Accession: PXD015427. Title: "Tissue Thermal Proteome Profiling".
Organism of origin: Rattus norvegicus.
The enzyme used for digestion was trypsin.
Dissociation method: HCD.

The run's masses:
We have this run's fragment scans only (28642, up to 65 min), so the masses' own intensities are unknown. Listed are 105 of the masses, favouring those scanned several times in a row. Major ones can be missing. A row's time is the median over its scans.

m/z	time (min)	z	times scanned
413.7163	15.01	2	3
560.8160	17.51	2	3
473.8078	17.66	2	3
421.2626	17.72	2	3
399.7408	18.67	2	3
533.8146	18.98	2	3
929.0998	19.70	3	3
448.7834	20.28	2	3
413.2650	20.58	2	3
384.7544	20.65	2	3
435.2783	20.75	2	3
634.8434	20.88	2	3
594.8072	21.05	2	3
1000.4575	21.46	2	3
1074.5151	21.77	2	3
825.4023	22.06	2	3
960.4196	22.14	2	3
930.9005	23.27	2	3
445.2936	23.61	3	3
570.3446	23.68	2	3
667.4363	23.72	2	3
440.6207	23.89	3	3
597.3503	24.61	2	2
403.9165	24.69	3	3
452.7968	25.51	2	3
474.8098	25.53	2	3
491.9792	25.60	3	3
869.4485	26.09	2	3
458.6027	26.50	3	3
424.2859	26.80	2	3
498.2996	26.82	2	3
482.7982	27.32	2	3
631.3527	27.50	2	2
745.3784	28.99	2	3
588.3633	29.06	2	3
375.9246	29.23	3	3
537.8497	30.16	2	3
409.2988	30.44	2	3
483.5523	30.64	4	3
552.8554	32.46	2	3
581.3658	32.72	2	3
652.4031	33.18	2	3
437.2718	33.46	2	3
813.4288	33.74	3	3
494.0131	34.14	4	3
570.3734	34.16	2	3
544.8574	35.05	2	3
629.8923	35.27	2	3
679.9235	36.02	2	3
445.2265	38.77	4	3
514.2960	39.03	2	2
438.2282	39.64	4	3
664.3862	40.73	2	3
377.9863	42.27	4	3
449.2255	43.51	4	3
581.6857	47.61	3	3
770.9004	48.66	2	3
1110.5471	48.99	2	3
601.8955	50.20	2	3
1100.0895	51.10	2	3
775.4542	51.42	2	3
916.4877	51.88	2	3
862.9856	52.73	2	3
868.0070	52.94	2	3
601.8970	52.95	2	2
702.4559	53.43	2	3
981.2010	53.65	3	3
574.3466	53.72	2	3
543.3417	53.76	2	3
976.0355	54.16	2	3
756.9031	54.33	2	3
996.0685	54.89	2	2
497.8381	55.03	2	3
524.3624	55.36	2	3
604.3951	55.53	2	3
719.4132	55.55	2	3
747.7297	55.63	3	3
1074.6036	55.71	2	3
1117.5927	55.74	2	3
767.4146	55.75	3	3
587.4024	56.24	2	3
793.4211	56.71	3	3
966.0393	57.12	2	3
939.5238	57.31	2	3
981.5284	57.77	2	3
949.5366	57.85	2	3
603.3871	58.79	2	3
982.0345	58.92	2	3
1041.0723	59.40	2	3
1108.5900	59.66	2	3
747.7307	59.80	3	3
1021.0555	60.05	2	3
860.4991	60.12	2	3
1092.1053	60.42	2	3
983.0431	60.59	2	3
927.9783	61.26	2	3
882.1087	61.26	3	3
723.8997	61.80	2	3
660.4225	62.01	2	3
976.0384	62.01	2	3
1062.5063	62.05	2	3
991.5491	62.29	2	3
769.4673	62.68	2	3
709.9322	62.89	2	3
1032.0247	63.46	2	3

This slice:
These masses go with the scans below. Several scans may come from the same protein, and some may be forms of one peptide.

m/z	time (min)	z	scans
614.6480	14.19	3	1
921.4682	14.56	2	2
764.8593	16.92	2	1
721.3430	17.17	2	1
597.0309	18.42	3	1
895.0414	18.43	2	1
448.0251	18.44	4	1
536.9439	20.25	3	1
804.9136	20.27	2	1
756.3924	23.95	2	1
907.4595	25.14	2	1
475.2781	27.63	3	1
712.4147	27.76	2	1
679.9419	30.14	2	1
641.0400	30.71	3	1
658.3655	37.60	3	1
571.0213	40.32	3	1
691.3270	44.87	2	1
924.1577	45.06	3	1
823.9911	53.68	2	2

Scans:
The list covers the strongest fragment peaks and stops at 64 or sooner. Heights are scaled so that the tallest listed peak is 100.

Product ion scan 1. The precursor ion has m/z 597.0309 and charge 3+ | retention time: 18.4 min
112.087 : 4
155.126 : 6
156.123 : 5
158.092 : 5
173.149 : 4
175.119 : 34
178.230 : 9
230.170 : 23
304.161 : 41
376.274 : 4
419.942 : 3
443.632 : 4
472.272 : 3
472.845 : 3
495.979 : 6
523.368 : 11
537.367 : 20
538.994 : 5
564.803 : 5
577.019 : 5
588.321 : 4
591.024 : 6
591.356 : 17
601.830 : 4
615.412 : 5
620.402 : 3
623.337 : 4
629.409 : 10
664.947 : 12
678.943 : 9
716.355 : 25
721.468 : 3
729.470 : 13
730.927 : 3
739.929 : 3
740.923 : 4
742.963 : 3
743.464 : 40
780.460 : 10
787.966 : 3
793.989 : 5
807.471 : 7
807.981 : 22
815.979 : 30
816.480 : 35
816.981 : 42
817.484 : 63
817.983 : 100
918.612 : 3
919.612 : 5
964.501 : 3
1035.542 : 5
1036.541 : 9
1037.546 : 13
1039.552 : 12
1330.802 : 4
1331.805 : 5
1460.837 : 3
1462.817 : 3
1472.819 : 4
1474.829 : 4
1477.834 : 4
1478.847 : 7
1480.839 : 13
Interpretation: (tmt)-K(tmt)K(tmt)EPSVEER, probability 99%
Peak assignments: 175.119 y1, 304.161 y2, 716.355 y6, 601.830 y8(2+), 472.845 b2(2+), 537.367 b3(2+), 629.409 b5(2+), 678.943 b6(2+), 743.464 b7(2+), 807.981 b8(2+), 158.092 y1-NH3, 620.402 b5-H2O(2+), 591.024 precursor-H2O(3+), 591.356 precursor-NH3(3+), 112.087 Imm-R-NH3, 230.170 tag ion

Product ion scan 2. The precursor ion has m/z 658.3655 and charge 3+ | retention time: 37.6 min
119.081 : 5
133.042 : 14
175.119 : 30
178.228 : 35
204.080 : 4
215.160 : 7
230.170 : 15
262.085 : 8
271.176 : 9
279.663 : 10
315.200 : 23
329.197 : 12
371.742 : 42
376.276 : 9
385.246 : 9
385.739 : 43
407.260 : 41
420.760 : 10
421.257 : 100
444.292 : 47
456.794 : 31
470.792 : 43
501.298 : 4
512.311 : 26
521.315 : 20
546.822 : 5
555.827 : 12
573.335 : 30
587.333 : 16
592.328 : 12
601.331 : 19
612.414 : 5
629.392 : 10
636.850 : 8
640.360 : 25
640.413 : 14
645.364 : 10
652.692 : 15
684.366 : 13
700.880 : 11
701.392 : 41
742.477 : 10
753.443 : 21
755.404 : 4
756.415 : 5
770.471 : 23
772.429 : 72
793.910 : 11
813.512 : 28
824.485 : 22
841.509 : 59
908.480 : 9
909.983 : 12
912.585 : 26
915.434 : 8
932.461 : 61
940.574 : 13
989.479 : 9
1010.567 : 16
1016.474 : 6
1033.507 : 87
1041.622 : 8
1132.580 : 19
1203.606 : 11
Interpretation: (tmt)-RDGVLAVTC(cam)AQEGVIR, probability 99%
Peak assignments: 175.119 y1, 444.292 y4, 573.335 y5, 701.392 y6, 772.429 y7, 932.461 y8, 1033.507 y9, 1132.580 y10, 1203.606 y11, 501.298 b2, 279.663 b3(2+), 329.197 b4(2+), 770.471 b5, 385.739 b5(2+), 841.509 b6, 421.257 b6(2+), 940.574 b7, 470.792 b7(2+), 1041.622 b8, 521.315 b8(2+), 601.331 b9(2+), 636.850 b10(2+), 700.880 b11(2+), 793.910 b13(2+), 271.176 y2-NH3, 684.366 y6-NH3, 755.404 y7-NH3, 915.434 y8-NH3, 1016.474 y9-NH3, 640.360 b4-NH3, 753.443 b5-NH3, 824.485 b6-NH3, 512.311 b8-H2O(2+), 592.328 b9-H2O(2+), 742.477 a5, 813.512 a6, 912.585 a7, 652.692 precursor-NH3(3+), 262.085 internal-TC(cam), 385.246 internal-LAVT, 133.042 Imm-C(cam), 230.170 tag ion

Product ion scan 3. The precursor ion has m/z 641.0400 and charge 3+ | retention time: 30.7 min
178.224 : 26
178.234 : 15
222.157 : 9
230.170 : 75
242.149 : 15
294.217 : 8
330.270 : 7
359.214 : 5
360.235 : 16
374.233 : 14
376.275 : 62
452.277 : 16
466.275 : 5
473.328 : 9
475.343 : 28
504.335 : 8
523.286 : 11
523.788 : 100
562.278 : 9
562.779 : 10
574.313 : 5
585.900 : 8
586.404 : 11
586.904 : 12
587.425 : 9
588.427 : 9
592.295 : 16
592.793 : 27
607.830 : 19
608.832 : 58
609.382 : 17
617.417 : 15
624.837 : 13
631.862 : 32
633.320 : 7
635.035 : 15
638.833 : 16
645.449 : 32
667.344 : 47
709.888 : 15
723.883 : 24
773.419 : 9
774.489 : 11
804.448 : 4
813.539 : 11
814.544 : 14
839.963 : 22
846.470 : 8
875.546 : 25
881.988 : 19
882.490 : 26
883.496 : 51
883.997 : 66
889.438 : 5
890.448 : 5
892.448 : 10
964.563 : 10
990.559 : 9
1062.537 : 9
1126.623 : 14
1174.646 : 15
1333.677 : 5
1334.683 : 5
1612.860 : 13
Interpretation: (tmt)-K(tmt)C(cam)PSDTEGLVK(tmt), probability 99%
Peak assignments: 376.275 y1, 475.343 y2, 588.427 y3, 645.449 y4, 774.489 y5, 875.546 y6, 990.559 y7, 1174.646 y9, 1334.683 y10, 587.425 b1, 294.217 b1(2+), 374.233 b2(2+), 466.275 b4(2+), 523.788 b5(2+), 574.313 b6(2+), 638.833 b7(2+), 1333.677 b8, 667.344 b8(2+), 723.883 b9(2+), 773.419 b10(2+), 635.035 precursor-H2O(3+), 230.170 tag ion

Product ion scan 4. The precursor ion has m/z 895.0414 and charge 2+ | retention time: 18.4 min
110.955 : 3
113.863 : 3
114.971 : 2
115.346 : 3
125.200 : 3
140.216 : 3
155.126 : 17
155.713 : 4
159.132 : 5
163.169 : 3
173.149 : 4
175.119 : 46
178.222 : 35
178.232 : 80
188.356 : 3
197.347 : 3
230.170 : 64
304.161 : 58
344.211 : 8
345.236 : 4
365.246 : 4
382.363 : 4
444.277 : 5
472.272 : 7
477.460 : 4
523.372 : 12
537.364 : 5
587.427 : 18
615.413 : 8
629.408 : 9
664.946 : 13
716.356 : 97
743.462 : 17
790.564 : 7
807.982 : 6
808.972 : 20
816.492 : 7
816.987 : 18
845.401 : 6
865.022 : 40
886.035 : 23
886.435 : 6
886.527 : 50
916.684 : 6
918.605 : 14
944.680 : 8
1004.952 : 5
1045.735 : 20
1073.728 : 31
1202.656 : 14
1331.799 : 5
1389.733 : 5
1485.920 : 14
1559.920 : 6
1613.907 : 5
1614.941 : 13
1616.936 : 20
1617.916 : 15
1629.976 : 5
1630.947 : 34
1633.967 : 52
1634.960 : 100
Same neutral mass as scan 1, in a different charge state and at about the same time. Recurring here: scan 1's b5(2+), b7(2+), b8(2+), y1, y2 and y6.
Interpretation: (tmt)-K(tmt)K(tmt)EPSVEER, probability 99%
Peak assignments: 175.119 y1, 304.161 y2, 716.356 y6, 845.401 y7, 1202.656 y8, 587.427 b1, 944.680 b2, 1073.728 b3, 629.408 b5(2+), 1485.920 b7, 743.462 b7(2+), 807.982 b8(2+), 916.684 a2, 1045.735 a3, 886.035 precursor-H2O(2+), 886.527 precursor-NH3(2+), 230.170 tag ion

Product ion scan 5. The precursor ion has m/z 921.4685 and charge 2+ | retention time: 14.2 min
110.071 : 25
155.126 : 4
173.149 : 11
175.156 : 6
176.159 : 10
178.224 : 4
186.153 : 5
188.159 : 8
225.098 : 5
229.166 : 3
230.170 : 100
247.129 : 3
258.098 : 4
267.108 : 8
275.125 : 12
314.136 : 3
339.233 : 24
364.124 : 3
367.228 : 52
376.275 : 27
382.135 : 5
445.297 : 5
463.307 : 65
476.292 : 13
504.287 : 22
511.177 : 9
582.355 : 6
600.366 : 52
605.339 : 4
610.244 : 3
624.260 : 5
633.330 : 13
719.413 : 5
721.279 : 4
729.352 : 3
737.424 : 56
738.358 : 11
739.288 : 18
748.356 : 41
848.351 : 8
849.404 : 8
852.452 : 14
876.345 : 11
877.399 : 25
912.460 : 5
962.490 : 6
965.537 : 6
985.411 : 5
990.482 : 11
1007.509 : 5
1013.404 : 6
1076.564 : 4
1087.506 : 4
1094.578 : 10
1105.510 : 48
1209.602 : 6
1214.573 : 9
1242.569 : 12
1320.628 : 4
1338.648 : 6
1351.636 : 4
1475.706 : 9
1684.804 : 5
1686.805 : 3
Interpretation: (tmt)-HHEDEIDHHSK(tmt), probability 99%
Peak assignments: 376.275 y1, 463.307 y2, 600.366 y3, 737.424 y4, 852.452 y5, 965.537 y6, 1094.578 y7, 1209.602 y8, 1338.648 y9, 1475.706 y10, 738.358 y10(2+), 367.228 b1, 504.287 b2, 633.330 b3, 748.356 b4, 877.399 b5, 990.482 b6, 1105.510 b7, 1242.569 b8, 445.297 y2-H2O, 582.355 y3-H2O, 719.413 y4-H2O, 1076.564 y7-H2O, 1320.628 y9-H2O, 729.352 y10-H2O(2+), 1087.506 b7-H2O, 339.233 a1, 476.292 a2, 605.339 a3, 849.404 a5, 962.490 a6, 1214.573 a8, 912.460 precursor-H2O(2+), 225.098 internal-HS, 247.129 internal-HH-CO, 267.108 internal-HE, 275.125 internal-HH, 364.124 internal-HED-H2O, 382.135 internal-HED, 511.177 internal-HEDE, 110.071 Imm-H, 230.170 tag ion

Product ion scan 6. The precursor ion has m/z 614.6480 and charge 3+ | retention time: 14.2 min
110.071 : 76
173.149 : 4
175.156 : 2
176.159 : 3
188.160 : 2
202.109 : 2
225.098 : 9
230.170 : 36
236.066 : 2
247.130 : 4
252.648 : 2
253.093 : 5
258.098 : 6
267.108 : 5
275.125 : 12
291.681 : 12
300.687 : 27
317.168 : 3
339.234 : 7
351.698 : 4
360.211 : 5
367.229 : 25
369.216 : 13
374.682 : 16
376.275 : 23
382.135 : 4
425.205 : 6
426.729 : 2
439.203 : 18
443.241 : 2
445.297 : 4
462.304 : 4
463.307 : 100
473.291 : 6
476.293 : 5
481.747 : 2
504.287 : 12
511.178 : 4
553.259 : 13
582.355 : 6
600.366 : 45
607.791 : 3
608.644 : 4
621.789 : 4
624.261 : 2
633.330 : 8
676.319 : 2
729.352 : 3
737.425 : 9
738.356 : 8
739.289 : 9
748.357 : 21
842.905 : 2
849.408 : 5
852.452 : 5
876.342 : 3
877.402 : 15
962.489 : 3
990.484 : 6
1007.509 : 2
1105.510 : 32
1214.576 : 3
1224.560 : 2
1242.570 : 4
Same neutral mass as scan 5, in a different charge state and at about the same time. Shared peaks include that scan's b7, b8, y1, y2, y3, y4, y5 and y10(2+).
Interpretation: (tmt)-HHEDEIDHHSK(tmt), probability 99%
Peak assignments: 376.275 y1, 463.307 y2, 600.366 y3, 300.687 y3(2+), 737.425 y4, 369.216 y4(2+), 852.452 y5, 426.729 y5(2+), 738.356 y10(2+), 367.229 b1, 504.287 b2, 252.648 b2(2+), 633.330 b3, 317.168 b3(2+), 748.357 b4, 374.682 b4(2+), 877.402 b5, 439.203 b5(2+), 990.484 b6, 1105.510 b7, 553.259 b7(2+), 1242.570 b8, 621.789 b8(2+), 445.297 y2-H2O, 582.355 y3-H2O, 291.681 y3-H2O(2+), 360.211 y4-H2O(2+), 729.352 y10-H2O(2+), 1224.560 b8-H2O, 339.234 a1, 476.293 a2, 849.408 a5, 962.489 a6, 1214.576 a8, 608.644 precursor-H2O(3+), 225.098 internal-HS, 247.130 internal-HH-CO, 253.093 internal-DH, 267.108 internal-HE, 275.125 internal-HH, 382.135 internal-HED, 511.178 internal-HEDE, 110.071 Imm-H, 230.170 tag ion

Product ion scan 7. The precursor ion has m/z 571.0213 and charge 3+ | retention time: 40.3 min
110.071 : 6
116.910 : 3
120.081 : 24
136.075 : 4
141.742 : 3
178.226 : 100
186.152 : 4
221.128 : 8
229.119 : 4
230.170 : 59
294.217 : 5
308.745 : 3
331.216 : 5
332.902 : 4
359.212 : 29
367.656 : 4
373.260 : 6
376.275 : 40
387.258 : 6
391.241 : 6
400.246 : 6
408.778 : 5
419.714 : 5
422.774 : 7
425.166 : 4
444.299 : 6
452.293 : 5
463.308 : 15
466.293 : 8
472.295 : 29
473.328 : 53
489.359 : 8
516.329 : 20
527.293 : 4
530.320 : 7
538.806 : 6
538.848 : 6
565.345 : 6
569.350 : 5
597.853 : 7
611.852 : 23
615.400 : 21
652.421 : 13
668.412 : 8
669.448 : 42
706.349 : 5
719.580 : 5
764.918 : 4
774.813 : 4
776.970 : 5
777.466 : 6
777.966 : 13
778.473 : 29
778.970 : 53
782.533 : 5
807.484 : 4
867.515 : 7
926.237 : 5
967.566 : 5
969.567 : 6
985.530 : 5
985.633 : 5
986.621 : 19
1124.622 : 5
Interpretation: (tmt)-K(tmt)WASQYLK(tmt), probability 99%
Peak assignments: 376.275 y1, 489.359 y2, 652.421 y3, 867.515 y5, 1124.622 y7, 294.217 b1(2+), 387.258 b2(2+), 422.774 b3(2+), 466.293 b4(2+), 530.320 b5(2+), 611.852 b6(2+), 565.345 precursor-NH3(3+), 136.075 Imm-Y, 230.170 tag ion

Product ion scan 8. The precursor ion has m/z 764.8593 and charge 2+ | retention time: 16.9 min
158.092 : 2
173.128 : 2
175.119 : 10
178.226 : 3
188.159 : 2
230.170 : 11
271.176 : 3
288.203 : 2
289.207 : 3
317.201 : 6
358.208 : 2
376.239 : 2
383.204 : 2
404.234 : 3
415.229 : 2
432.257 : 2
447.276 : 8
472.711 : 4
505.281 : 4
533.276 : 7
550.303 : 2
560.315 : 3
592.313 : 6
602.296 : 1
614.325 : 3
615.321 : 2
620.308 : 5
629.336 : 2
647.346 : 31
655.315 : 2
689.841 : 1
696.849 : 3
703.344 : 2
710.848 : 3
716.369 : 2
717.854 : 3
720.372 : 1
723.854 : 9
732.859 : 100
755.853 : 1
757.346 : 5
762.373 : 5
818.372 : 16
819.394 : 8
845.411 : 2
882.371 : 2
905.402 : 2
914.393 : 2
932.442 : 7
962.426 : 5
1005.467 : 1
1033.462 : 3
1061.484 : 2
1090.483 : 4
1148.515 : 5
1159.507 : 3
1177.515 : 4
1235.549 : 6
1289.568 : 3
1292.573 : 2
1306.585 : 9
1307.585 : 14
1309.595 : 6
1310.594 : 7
Interpretation: (tmt)-SSESM(ox)DSGAGSIR, probability 99%
Peak assignments: 175.119 y1, 288.203 y2, 432.257 y4, 560.315 y6, 647.346 y7, 762.373 y8, 317.201 b1, 404.234 b2, 533.276 b3, 620.308 b4, 882.371 b6, 158.092 y1-NH3, 271.176 y2-NH3, 358.208 y3-NH3, 415.229 y4-NH3, 629.336 y7-H2O, 845.411 y9-CH4SO, 932.442 y10-CH4SO, 1061.484 y11-CH4SO, 1148.515 y12-CH4SO, 602.296 b4-H2O, 703.344 b5-CH4SO, 818.372 b6-CH4SO, 905.402 b7-CH4SO, 962.426 b8-CH4SO, 1033.462 b9-CH4SO, 1090.483 b10-CH4SO, 1177.515 b11-CH4SO, 289.207 a1, 376.239 a2, 505.281 a3, 592.313 a4, 732.859 precursor-CH4SO(2+), 755.853 precursor-H2O(2+), 230.170 tag ion

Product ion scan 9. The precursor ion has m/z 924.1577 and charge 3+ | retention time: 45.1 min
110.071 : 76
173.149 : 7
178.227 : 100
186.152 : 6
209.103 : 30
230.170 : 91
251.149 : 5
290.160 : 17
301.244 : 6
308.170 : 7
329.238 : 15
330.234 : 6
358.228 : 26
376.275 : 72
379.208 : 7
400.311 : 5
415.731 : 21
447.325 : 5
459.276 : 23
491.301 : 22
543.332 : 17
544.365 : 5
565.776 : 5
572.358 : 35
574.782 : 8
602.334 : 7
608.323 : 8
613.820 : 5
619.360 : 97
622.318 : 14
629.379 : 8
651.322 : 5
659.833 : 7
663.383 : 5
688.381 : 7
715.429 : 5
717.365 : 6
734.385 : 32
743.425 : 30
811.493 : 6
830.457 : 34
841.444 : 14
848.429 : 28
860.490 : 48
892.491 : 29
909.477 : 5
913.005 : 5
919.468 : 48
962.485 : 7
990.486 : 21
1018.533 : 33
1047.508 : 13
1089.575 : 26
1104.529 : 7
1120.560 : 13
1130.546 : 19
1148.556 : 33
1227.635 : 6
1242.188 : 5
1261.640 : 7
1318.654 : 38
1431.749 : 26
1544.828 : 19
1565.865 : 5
Interpretation: (tmt)-QTIGNSC(cam)GTIGLIHAVANN(deam)QDK(tmt), probability 98%
Peak assignments: 376.275 y1, 491.301 y2, 619.360 y3, 734.385 y4, 848.429 y5, 919.468 y6, 1018.533 y7, 1089.575 y8, 613.820 y9(2+), 358.228 b1, 459.276 b2, 572.358 b3, 629.379 b4, 743.425 b5, 830.457 b6, 990.486 b7, 1047.508 b8, 1148.556 b9, 1261.640 b10, 1318.654 b11, 1431.749 b12, 1544.828 b13, 841.444 b14(2+), 602.334 y3-NH3, 717.365 y4-NH3, 962.485 y16-NH3(2+), 1130.546 b9-H2O, 330.234 a1, 544.365 a3, 715.429 a5, 1120.560 a9, 209.103 internal-HA, 251.149 internal-IH, 308.170 internal-HAV, 379.208 internal-HAVA, 110.071 Imm-H, 230.170 tag ion

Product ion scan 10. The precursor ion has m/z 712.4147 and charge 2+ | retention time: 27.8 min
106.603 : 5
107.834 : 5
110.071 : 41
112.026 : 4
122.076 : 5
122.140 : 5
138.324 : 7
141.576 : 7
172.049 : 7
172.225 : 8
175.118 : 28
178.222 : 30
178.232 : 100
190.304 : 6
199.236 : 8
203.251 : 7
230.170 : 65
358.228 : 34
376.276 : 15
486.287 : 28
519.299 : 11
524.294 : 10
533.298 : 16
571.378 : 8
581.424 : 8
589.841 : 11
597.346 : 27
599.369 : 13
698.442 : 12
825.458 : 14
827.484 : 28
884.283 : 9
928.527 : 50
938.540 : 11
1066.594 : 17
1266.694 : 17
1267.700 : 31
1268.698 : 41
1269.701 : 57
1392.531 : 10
Interpretation: (tmt)-QQLVETHLAR, probability 99%
Peak assignments: 175.118 y1, 597.346 y5, 825.458 y7, 938.540 y8, 1066.594 y9, 358.228 b1, 486.287 b2, 599.369 b3, 698.442 b4, 827.484 b5, 928.527 b6, 533.298 b7(2+), 589.841 b8(2+), 524.294 b7-H2O(2+), 571.378 a3, 110.071 Imm-H, 230.170 tag ion

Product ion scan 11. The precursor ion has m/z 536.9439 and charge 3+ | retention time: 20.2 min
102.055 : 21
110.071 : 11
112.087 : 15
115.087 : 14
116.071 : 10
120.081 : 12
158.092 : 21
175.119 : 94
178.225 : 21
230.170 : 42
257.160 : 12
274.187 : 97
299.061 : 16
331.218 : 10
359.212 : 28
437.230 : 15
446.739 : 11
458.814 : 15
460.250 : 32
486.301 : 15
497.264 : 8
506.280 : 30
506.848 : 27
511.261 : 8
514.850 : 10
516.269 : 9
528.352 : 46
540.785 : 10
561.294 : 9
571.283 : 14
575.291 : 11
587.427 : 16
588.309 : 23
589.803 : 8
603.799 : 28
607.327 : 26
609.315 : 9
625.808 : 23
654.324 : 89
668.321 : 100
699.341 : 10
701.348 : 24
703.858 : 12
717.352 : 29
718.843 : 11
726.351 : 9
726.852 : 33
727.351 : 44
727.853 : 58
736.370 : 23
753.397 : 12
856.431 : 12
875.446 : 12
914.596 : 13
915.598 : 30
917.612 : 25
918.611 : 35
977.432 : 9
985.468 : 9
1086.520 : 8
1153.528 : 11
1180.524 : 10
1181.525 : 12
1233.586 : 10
Interpretation: (tmt)-EFTEREQGEVR, probability 99%
Peak assignments: 175.119 y1, 274.187 y2, 460.250 y4, 588.309 y5, 717.352 y6, 437.230 y7(2+), 625.808 y10(2+), 359.212 b1, 506.280 b2, 607.327 b3, 736.370 b4, 446.739 b5(2+), 511.261 b6(2+), 575.291 b7(2+), 603.799 b8(2+), 668.321 b9(2+), 158.092 y1-NH3, 257.160 y2-NH3, 571.283 y5-NH3, 699.341 y6-H2O, 856.431 y7-NH3, 985.468 y8-NH3, 1086.520 y9-NH3, 1233.586 y10-NH3, 875.446 b5-NH3, 331.218 a1, 102.055 Imm-E, 112.087 Imm-R-NH3, 120.081 Imm-F, 230.170 tag ion

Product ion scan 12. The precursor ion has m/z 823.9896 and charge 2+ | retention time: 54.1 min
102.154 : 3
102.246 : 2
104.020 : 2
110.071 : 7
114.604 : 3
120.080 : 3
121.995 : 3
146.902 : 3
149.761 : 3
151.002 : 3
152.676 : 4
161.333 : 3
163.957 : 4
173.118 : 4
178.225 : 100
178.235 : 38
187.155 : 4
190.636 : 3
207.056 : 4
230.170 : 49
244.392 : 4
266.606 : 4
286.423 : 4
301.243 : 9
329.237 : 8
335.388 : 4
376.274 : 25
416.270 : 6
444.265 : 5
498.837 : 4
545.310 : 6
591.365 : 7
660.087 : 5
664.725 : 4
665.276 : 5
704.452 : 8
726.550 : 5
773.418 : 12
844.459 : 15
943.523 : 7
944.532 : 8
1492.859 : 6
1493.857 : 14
Interpretation: (tmt)-VSEVEAVLSQK(tmt), probability 99%
Peak assignments: 376.274 y1, 591.365 y3, 704.452 y4, 329.237 b1, 416.270 b2, 545.310 b3, 773.418 b5, 844.459 b6, 943.523 b7, 301.243 a1, 230.170 tag ion, 944.532 b7 13C

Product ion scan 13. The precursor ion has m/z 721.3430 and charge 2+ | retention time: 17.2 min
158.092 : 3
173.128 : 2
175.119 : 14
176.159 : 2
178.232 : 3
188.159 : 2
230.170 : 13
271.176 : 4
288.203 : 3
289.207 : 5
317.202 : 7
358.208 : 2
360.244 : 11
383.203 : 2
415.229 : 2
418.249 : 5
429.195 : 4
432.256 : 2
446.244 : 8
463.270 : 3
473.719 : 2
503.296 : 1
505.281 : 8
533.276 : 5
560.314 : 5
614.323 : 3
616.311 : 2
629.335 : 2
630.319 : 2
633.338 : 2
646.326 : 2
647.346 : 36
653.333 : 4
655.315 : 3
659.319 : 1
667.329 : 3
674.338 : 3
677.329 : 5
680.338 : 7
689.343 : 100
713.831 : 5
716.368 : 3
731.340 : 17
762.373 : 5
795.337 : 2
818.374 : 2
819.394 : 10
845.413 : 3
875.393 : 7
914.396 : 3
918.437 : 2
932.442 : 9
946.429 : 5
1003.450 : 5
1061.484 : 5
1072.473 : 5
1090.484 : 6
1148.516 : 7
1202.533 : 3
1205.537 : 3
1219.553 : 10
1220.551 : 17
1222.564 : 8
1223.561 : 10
Relative to scan 8, the neutral mass is about 87.03 Da lighter. The peaks in common include scan 8's b1, y1, y2, y4, y6, y7 and y8. Shifted by that mass: scan 8's b3 to 446.244 (b2 here), b4 to 533.276 (b3 here), b6 to 795.337 (b5 here).
Interpretation: (tmt)-SESM(ox)DSGAGSIR, probability 99%
Peak assignments: 175.119 y1, 288.203 y2, 432.256 y4, 503.296 y5, 560.314 y6, 647.346 y7, 762.373 y8, 317.202 b1, 446.244 b2, 533.276 b3, 795.337 b5, 158.092 y1-NH3, 271.176 y2-NH3, 358.208 y3-NH3, 415.229 y4-NH3, 629.335 y7-H2O, 630.319 y7-NH3, 845.413 y9-CH4SO, 932.442 y10-CH4SO, 1061.484 y11-CH4SO, 616.311 b4-CH4SO, 731.340 b5-CH4SO, 818.374 b6-CH4SO, 875.393 b7-CH4SO, 946.429 b8-CH4SO, 1003.450 b9-CH4SO, 1090.484 b10-CH4SO, 289.207 a1, 418.249 a2, 505.281 a3, 689.343 precursor-CH4SO(2+), 230.170 tag ion

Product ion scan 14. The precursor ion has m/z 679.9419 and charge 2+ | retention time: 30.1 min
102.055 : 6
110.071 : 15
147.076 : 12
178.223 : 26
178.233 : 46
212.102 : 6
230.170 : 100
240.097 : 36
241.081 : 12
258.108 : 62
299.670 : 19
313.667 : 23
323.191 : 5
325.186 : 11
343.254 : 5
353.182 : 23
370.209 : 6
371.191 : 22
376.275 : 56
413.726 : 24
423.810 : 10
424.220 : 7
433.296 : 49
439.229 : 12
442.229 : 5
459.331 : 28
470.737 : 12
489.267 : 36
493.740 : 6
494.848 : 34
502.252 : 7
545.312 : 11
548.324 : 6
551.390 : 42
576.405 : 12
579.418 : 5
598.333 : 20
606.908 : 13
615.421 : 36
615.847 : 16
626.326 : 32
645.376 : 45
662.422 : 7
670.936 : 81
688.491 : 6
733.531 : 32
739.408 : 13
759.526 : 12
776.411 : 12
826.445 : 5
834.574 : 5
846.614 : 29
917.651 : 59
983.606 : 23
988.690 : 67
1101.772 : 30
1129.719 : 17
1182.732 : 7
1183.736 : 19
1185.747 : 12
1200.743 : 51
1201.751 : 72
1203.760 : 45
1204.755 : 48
Interpretation: EQLAALK(tmt)K(tmt), probability 99%
Peak assignments: 376.275 y1, 733.531 y2, 846.614 y3, 917.651 y4, 459.331 y4(2+), 988.690 y5, 494.848 y5(2+), 1101.772 y6, 551.390 y6(2+), 615.421 y7(2+), 258.108 b2, 371.191 b3, 442.229 b4, 983.606 b7, 606.908 y7-NH3(2+), 240.097 b2-H2O, 241.081 b2-NH3, 353.182 b3-H2O, 424.220 b4-H2O, 102.055 a1, 670.936 precursor-H2O(2+), 230.170 tag ion

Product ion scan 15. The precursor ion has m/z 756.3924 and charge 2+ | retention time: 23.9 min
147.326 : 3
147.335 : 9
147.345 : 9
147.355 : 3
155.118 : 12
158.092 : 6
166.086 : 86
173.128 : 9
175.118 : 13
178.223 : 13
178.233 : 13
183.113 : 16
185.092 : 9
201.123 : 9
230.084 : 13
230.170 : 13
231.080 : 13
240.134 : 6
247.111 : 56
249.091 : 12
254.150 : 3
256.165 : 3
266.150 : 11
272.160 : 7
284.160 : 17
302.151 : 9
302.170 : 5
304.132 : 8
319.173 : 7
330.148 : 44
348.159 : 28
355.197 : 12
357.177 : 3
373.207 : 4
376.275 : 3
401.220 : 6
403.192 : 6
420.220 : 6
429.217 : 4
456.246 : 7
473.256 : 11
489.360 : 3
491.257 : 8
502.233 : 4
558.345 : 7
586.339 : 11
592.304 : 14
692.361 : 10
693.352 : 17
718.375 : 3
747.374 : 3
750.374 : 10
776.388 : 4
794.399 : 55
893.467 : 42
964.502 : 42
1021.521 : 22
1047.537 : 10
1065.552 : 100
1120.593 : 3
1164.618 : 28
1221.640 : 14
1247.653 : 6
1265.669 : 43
Interpretation: VM(ox)TVTAVTTTATSGR, probability 99%
Peak assignments: 175.118 y1, 319.173 y3, 420.220 y4, 491.257 y5, 592.304 y6, 693.352 y7, 794.399 y8, 893.467 y9, 964.502 y10, 1065.552 y11, 1164.618 y12, 1265.669 y13, 247.111 b2, 348.159 b3, 718.375 b7, 1021.521 b10, 158.092 y1-NH3, 403.192 y4-NH3, 776.388 y8-H2O, 1047.537 y11-H2O, 1247.653 y13-H2O, 183.113 b2-CH4SO, 284.160 b3-CH4SO, 330.148 b3-H2O, 429.217 b4-H2O, 173.128 internal-TV-CO, 201.123 internal-TV, 231.080 internal-M(ox)T-H2O, 249.091 internal-M(ox)T, 254.150 internal-VTA-H2O, 272.160 internal-VTA, 302.170 internal-TVT, 373.207 internal-TVTA

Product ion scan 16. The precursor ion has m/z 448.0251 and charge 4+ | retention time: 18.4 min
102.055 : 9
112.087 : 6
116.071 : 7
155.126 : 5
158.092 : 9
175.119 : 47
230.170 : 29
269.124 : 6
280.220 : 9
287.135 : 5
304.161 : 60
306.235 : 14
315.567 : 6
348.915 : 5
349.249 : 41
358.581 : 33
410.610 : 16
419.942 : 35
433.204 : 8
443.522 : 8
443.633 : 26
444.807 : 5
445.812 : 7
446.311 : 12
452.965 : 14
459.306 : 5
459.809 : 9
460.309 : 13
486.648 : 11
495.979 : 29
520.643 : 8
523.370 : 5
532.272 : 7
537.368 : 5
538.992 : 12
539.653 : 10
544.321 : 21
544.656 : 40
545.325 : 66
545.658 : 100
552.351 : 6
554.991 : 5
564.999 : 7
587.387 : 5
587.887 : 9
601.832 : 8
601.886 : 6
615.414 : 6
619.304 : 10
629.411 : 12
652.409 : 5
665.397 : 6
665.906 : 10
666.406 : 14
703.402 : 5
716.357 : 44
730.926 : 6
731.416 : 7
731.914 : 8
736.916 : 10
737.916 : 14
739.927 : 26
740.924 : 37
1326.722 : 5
Same neutral mass as scan 1, at another charge and at about the same time. The peaks in common include scan 1's b3(2+), b5(2+), y1, y2, y6 and y8(2+).
Interpretation: (tmt)-K(tmt)K(tmt)EPSVEER, probability 99%
Peak assignments: 175.119 y1, 304.161 y2, 433.204 y3, 532.272 y4, 619.304 y5, 716.357 y6, 601.832 y8(2+), 315.567 b2(3+), 537.368 b3(2+), 358.581 b3(3+), 629.411 b5(2+), 419.942 b5(3+), 452.965 b6(3+), 495.979 b7(3+), 538.992 b8(3+), 158.092 y1-NH3, 287.135 y2-NH3, 443.522 precursor-H2O(4+), 102.055 Imm-E, 112.087 Imm-R-NH3, 230.170 tag ion

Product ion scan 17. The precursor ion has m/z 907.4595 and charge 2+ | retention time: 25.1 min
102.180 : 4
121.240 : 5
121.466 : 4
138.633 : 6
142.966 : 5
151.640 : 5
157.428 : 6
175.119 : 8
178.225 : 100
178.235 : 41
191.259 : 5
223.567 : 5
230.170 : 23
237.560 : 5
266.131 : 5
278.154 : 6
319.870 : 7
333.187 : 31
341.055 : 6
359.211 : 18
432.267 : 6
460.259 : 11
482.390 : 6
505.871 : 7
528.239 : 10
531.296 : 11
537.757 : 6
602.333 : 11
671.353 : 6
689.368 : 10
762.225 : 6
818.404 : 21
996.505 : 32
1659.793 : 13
Interpretation: (tmt)-ETAASEPAPSVPDSAR, probability 99%
Peak assignments: 175.119 y1, 333.187 y3, 996.505 y10, 359.211 b1, 460.259 b2, 531.296 b3, 602.333 b4, 689.368 b5, 818.404 b6, 528.239 y5-NH3, 671.353 b5-H2O, 432.267 a2, 230.170 tag ion

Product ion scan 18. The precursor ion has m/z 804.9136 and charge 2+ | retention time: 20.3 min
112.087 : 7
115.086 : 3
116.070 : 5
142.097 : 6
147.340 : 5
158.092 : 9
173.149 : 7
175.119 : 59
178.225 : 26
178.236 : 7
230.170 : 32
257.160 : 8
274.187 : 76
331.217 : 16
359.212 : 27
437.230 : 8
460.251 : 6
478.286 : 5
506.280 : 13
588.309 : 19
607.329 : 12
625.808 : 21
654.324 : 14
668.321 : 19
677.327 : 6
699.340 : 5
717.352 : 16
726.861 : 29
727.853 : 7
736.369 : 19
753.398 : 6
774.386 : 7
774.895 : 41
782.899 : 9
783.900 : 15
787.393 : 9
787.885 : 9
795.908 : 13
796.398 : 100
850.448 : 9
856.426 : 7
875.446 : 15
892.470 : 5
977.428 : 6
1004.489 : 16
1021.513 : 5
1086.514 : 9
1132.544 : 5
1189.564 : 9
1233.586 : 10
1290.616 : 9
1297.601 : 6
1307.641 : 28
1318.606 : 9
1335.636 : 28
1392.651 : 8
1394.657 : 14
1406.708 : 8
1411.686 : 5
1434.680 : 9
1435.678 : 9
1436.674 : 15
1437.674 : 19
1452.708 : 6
Same neutral mass as scan 11, in a different charge state and at about the same time. The peaks in common include that scan's b9(2+), y1, y2, y4, y5, y6, y7(2+) and y10(2+).
Interpretation: (tmt)-EFTEREQGEVR, probability 99%
Peak assignments: 175.119 y1, 274.187 y2, 460.251 y4, 588.309 y5, 717.352 y6, 437.230 y7(2+), 625.808 y10(2+), 359.212 b1, 506.280 b2, 607.329 b3, 736.369 b4, 892.470 b5, 1021.513 b6, 1335.636 b9, 668.321 b9(2+), 158.092 y1-NH3, 257.160 y2-NH3, 699.340 y6-H2O, 856.426 y7-NH3, 1086.514 y9-NH3, 1233.586 y10-NH3, 875.446 b5-NH3, 1004.489 b6-NH3, 1132.544 b7-NH3, 1189.564 b8-NH3, 1318.606 b9-NH3, 331.217 a1, 478.286 a2, 1307.641 a9, 795.908 precursor-H2O(2+), 796.398 precursor-NH3(2+), 112.087 Imm-R-NH3, 230.170 tag ion

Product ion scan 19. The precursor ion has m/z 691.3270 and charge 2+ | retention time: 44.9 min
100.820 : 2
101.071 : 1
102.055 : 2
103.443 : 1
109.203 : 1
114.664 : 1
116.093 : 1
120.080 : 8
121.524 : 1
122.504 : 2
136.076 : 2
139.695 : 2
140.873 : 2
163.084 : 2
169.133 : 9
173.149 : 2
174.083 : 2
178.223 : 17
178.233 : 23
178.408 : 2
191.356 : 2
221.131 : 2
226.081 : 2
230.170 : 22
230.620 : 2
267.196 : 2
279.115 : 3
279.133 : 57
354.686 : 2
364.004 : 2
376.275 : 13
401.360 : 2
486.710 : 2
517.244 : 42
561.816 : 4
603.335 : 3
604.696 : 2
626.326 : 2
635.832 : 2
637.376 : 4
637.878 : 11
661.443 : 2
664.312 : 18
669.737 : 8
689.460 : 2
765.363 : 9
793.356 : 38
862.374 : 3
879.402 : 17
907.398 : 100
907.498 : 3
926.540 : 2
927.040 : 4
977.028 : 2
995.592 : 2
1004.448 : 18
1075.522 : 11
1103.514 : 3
Interpretation: (tmt)-DGDFENPVPY, probability 98%
Peak assignments: 279.133 y2, 517.244 b3, 664.312 b4, 793.356 b5, 907.398 b6, 1004.448 b7, 1103.514 b8, 765.363 a5, 879.402 a6, 1075.522 a8, 102.055 Imm-E, 120.080 Imm-F, 136.076 Imm-Y, 230.170 tag ion

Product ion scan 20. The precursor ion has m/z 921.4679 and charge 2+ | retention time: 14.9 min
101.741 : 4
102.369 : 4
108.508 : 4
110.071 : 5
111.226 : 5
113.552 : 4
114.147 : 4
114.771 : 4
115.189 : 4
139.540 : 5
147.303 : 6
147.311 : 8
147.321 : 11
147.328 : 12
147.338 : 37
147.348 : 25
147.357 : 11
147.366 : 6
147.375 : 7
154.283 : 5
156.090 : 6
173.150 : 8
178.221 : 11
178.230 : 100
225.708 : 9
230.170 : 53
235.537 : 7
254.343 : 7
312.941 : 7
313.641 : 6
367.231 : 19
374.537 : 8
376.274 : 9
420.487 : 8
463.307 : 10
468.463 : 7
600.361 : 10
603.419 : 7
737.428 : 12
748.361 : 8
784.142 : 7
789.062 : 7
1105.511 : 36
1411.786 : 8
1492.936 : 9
The same neutral mass as scan 6, at another charge. The peaks in common include that scan's b1, b4, b7, y1, y2, y3 and y4.
Interpretation: (tmt)-HHEDEIDHHSK(tmt), probability 99%
Peak assignments: 376.274 y1, 463.307 y2, 600.361 y3, 737.428 y4, 367.231 b1, 748.361 b4, 1105.511 b7, 110.071 Imm-H, 230.170 tag ion

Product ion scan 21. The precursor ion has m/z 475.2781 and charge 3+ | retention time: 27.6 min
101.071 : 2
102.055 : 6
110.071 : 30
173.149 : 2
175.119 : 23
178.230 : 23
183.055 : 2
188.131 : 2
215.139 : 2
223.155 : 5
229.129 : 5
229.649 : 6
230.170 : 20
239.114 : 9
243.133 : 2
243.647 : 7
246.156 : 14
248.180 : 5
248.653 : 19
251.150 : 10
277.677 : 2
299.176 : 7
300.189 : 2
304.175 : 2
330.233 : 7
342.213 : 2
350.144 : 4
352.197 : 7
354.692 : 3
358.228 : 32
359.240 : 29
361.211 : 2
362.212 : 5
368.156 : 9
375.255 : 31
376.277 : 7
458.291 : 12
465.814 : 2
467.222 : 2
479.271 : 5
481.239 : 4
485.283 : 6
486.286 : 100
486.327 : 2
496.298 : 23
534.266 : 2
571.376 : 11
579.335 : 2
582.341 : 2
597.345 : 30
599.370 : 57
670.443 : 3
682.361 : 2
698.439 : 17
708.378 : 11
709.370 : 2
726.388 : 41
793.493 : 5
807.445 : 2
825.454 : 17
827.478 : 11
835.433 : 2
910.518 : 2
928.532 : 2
Same neutral mass as scan 10, in a different charge state and at about the same time. Recurring here: scan 10's b2, b3, b4, b5, b6, y1, y5 and y7.
Interpretation: (tmt)-QQLVETHLAR, probability 99%
Peak assignments: 175.119 y1, 246.156 y2, 359.240 y3, 496.298 y4, 248.653 y4(2+), 597.345 y5, 299.176 y5(2+), 726.388 y6, 825.454 y7, 358.228 b1, 486.286 b2, 599.370 b3, 698.439 b4, 827.478 b5, 928.532 b6, 229.129 y2-NH3, 342.213 y3-NH3, 479.271 y4-NH3, 579.335 y5-H2O, 708.378 y6-H2O, 354.692 y6-H2O(2+), 807.445 y7-H2O, 582.341 b3-NH3, 910.518 b6-H2O, 330.233 a1, 458.291 a2, 571.376 a3, 670.443 a4, 223.155 internal-HL-CO, 239.114 internal-TH, 251.150 internal-HL, 350.144 internal-ETH-H2O, 352.197 internal-THL, 368.156 internal-ETH, 467.222 internal-VETH, 481.239 internal-ETHL, 101.071 Imm-Q, 102.055 Imm-E, 110.071 Imm-H, 230.170 tag ion

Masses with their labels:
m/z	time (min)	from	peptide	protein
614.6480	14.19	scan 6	(tmt)-HHEDEIDHHSK(tmt)	Atp5if1
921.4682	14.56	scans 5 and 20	(tmt)-HHEDEIDHHSK(tmt)	Atp5if1
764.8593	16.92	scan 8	(tmt)-SSESM(ox)DSGAGSIR	Atp5if1
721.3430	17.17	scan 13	(tmt)-SESM(ox)DSGAGSIR	Atp5if1
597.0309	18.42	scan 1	(tmt)-K(tmt)K(tmt)EPSVEER	Hdgfl2
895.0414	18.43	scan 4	(tmt)-K(tmt)K(tmt)EPSVEER	Hdgfl2
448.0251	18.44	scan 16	(tmt)-K(tmt)K(tmt)EPSVEER	Hdgfl2
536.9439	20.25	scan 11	(tmt)-EFTEREQGEVR	Uchl1
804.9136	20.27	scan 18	(tmt)-EFTEREQGEVR	Uchl1
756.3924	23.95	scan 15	VM(ox)TVTAVTTTATSGR	Hdgfl2
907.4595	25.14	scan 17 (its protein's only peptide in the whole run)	(tmt)-ETAASEPAPSVPDSAR	Iqce (rests on one peptide)
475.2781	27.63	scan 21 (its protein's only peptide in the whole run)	(tmt)-QQLVETHLAR	Aplp2 (rests on one peptide)
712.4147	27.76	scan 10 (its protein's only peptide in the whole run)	(tmt)-QQLVETHLAR	Aplp2 (rests on one peptide)
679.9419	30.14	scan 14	EQLAALK(tmt)K(tmt)	Atp5if1
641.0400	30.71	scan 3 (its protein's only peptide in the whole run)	(tmt)-K(tmt)C(cam)PSDTEGLVK(tmt)	Mpzl1 (rests on one peptide)
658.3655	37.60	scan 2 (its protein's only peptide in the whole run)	(tmt)-RDGVLAVTC(cam)AQEGVIR	Acot8 (rests on one peptide)
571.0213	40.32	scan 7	(tmt)-K(tmt)WASQYLK(tmt)	Erp29
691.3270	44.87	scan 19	(tmt)-DGDFENPVPY	Erp29
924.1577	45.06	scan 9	(tmt)-QTIGNSC(cam)GTIGLIHAVANN(deam)QDK(tmt)	Uchl1
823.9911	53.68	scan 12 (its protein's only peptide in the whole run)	(tmt)-VSEVEAVLSQK(tmt)	Cit (rests on one peptide)

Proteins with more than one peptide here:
- Scans 1, 4, 15 and 16: 2 peptides of Hepatoma-derived growth factor-related protein 2 (Hdgfl2, Q925G1). These scans cover residues 125-139 and 462-470 of its 669 residues.
- Scans 5, 6, 8, 13, 14 and 20: 4 peptides of ATPase inhibitor, mitochondrial (Atp5if1, Q03344). These scans cover residues 29-41 and 65-83 of its 107 residues.
- Scans 7 and 19: 2 peptides of Endoplasmic reticulum resident protein 29 (Erp29, P52555). These scans cover residues 123-132 and 197-204 of its 260 residues.
- Scans 9, 11 and 18: 2 peptides of Ubiquitin carboxyl-terminal hydrolase isozyme L1 (Uchl1, Q00981). These scans cover residues 84-105 and 203-213 of its 223 residues.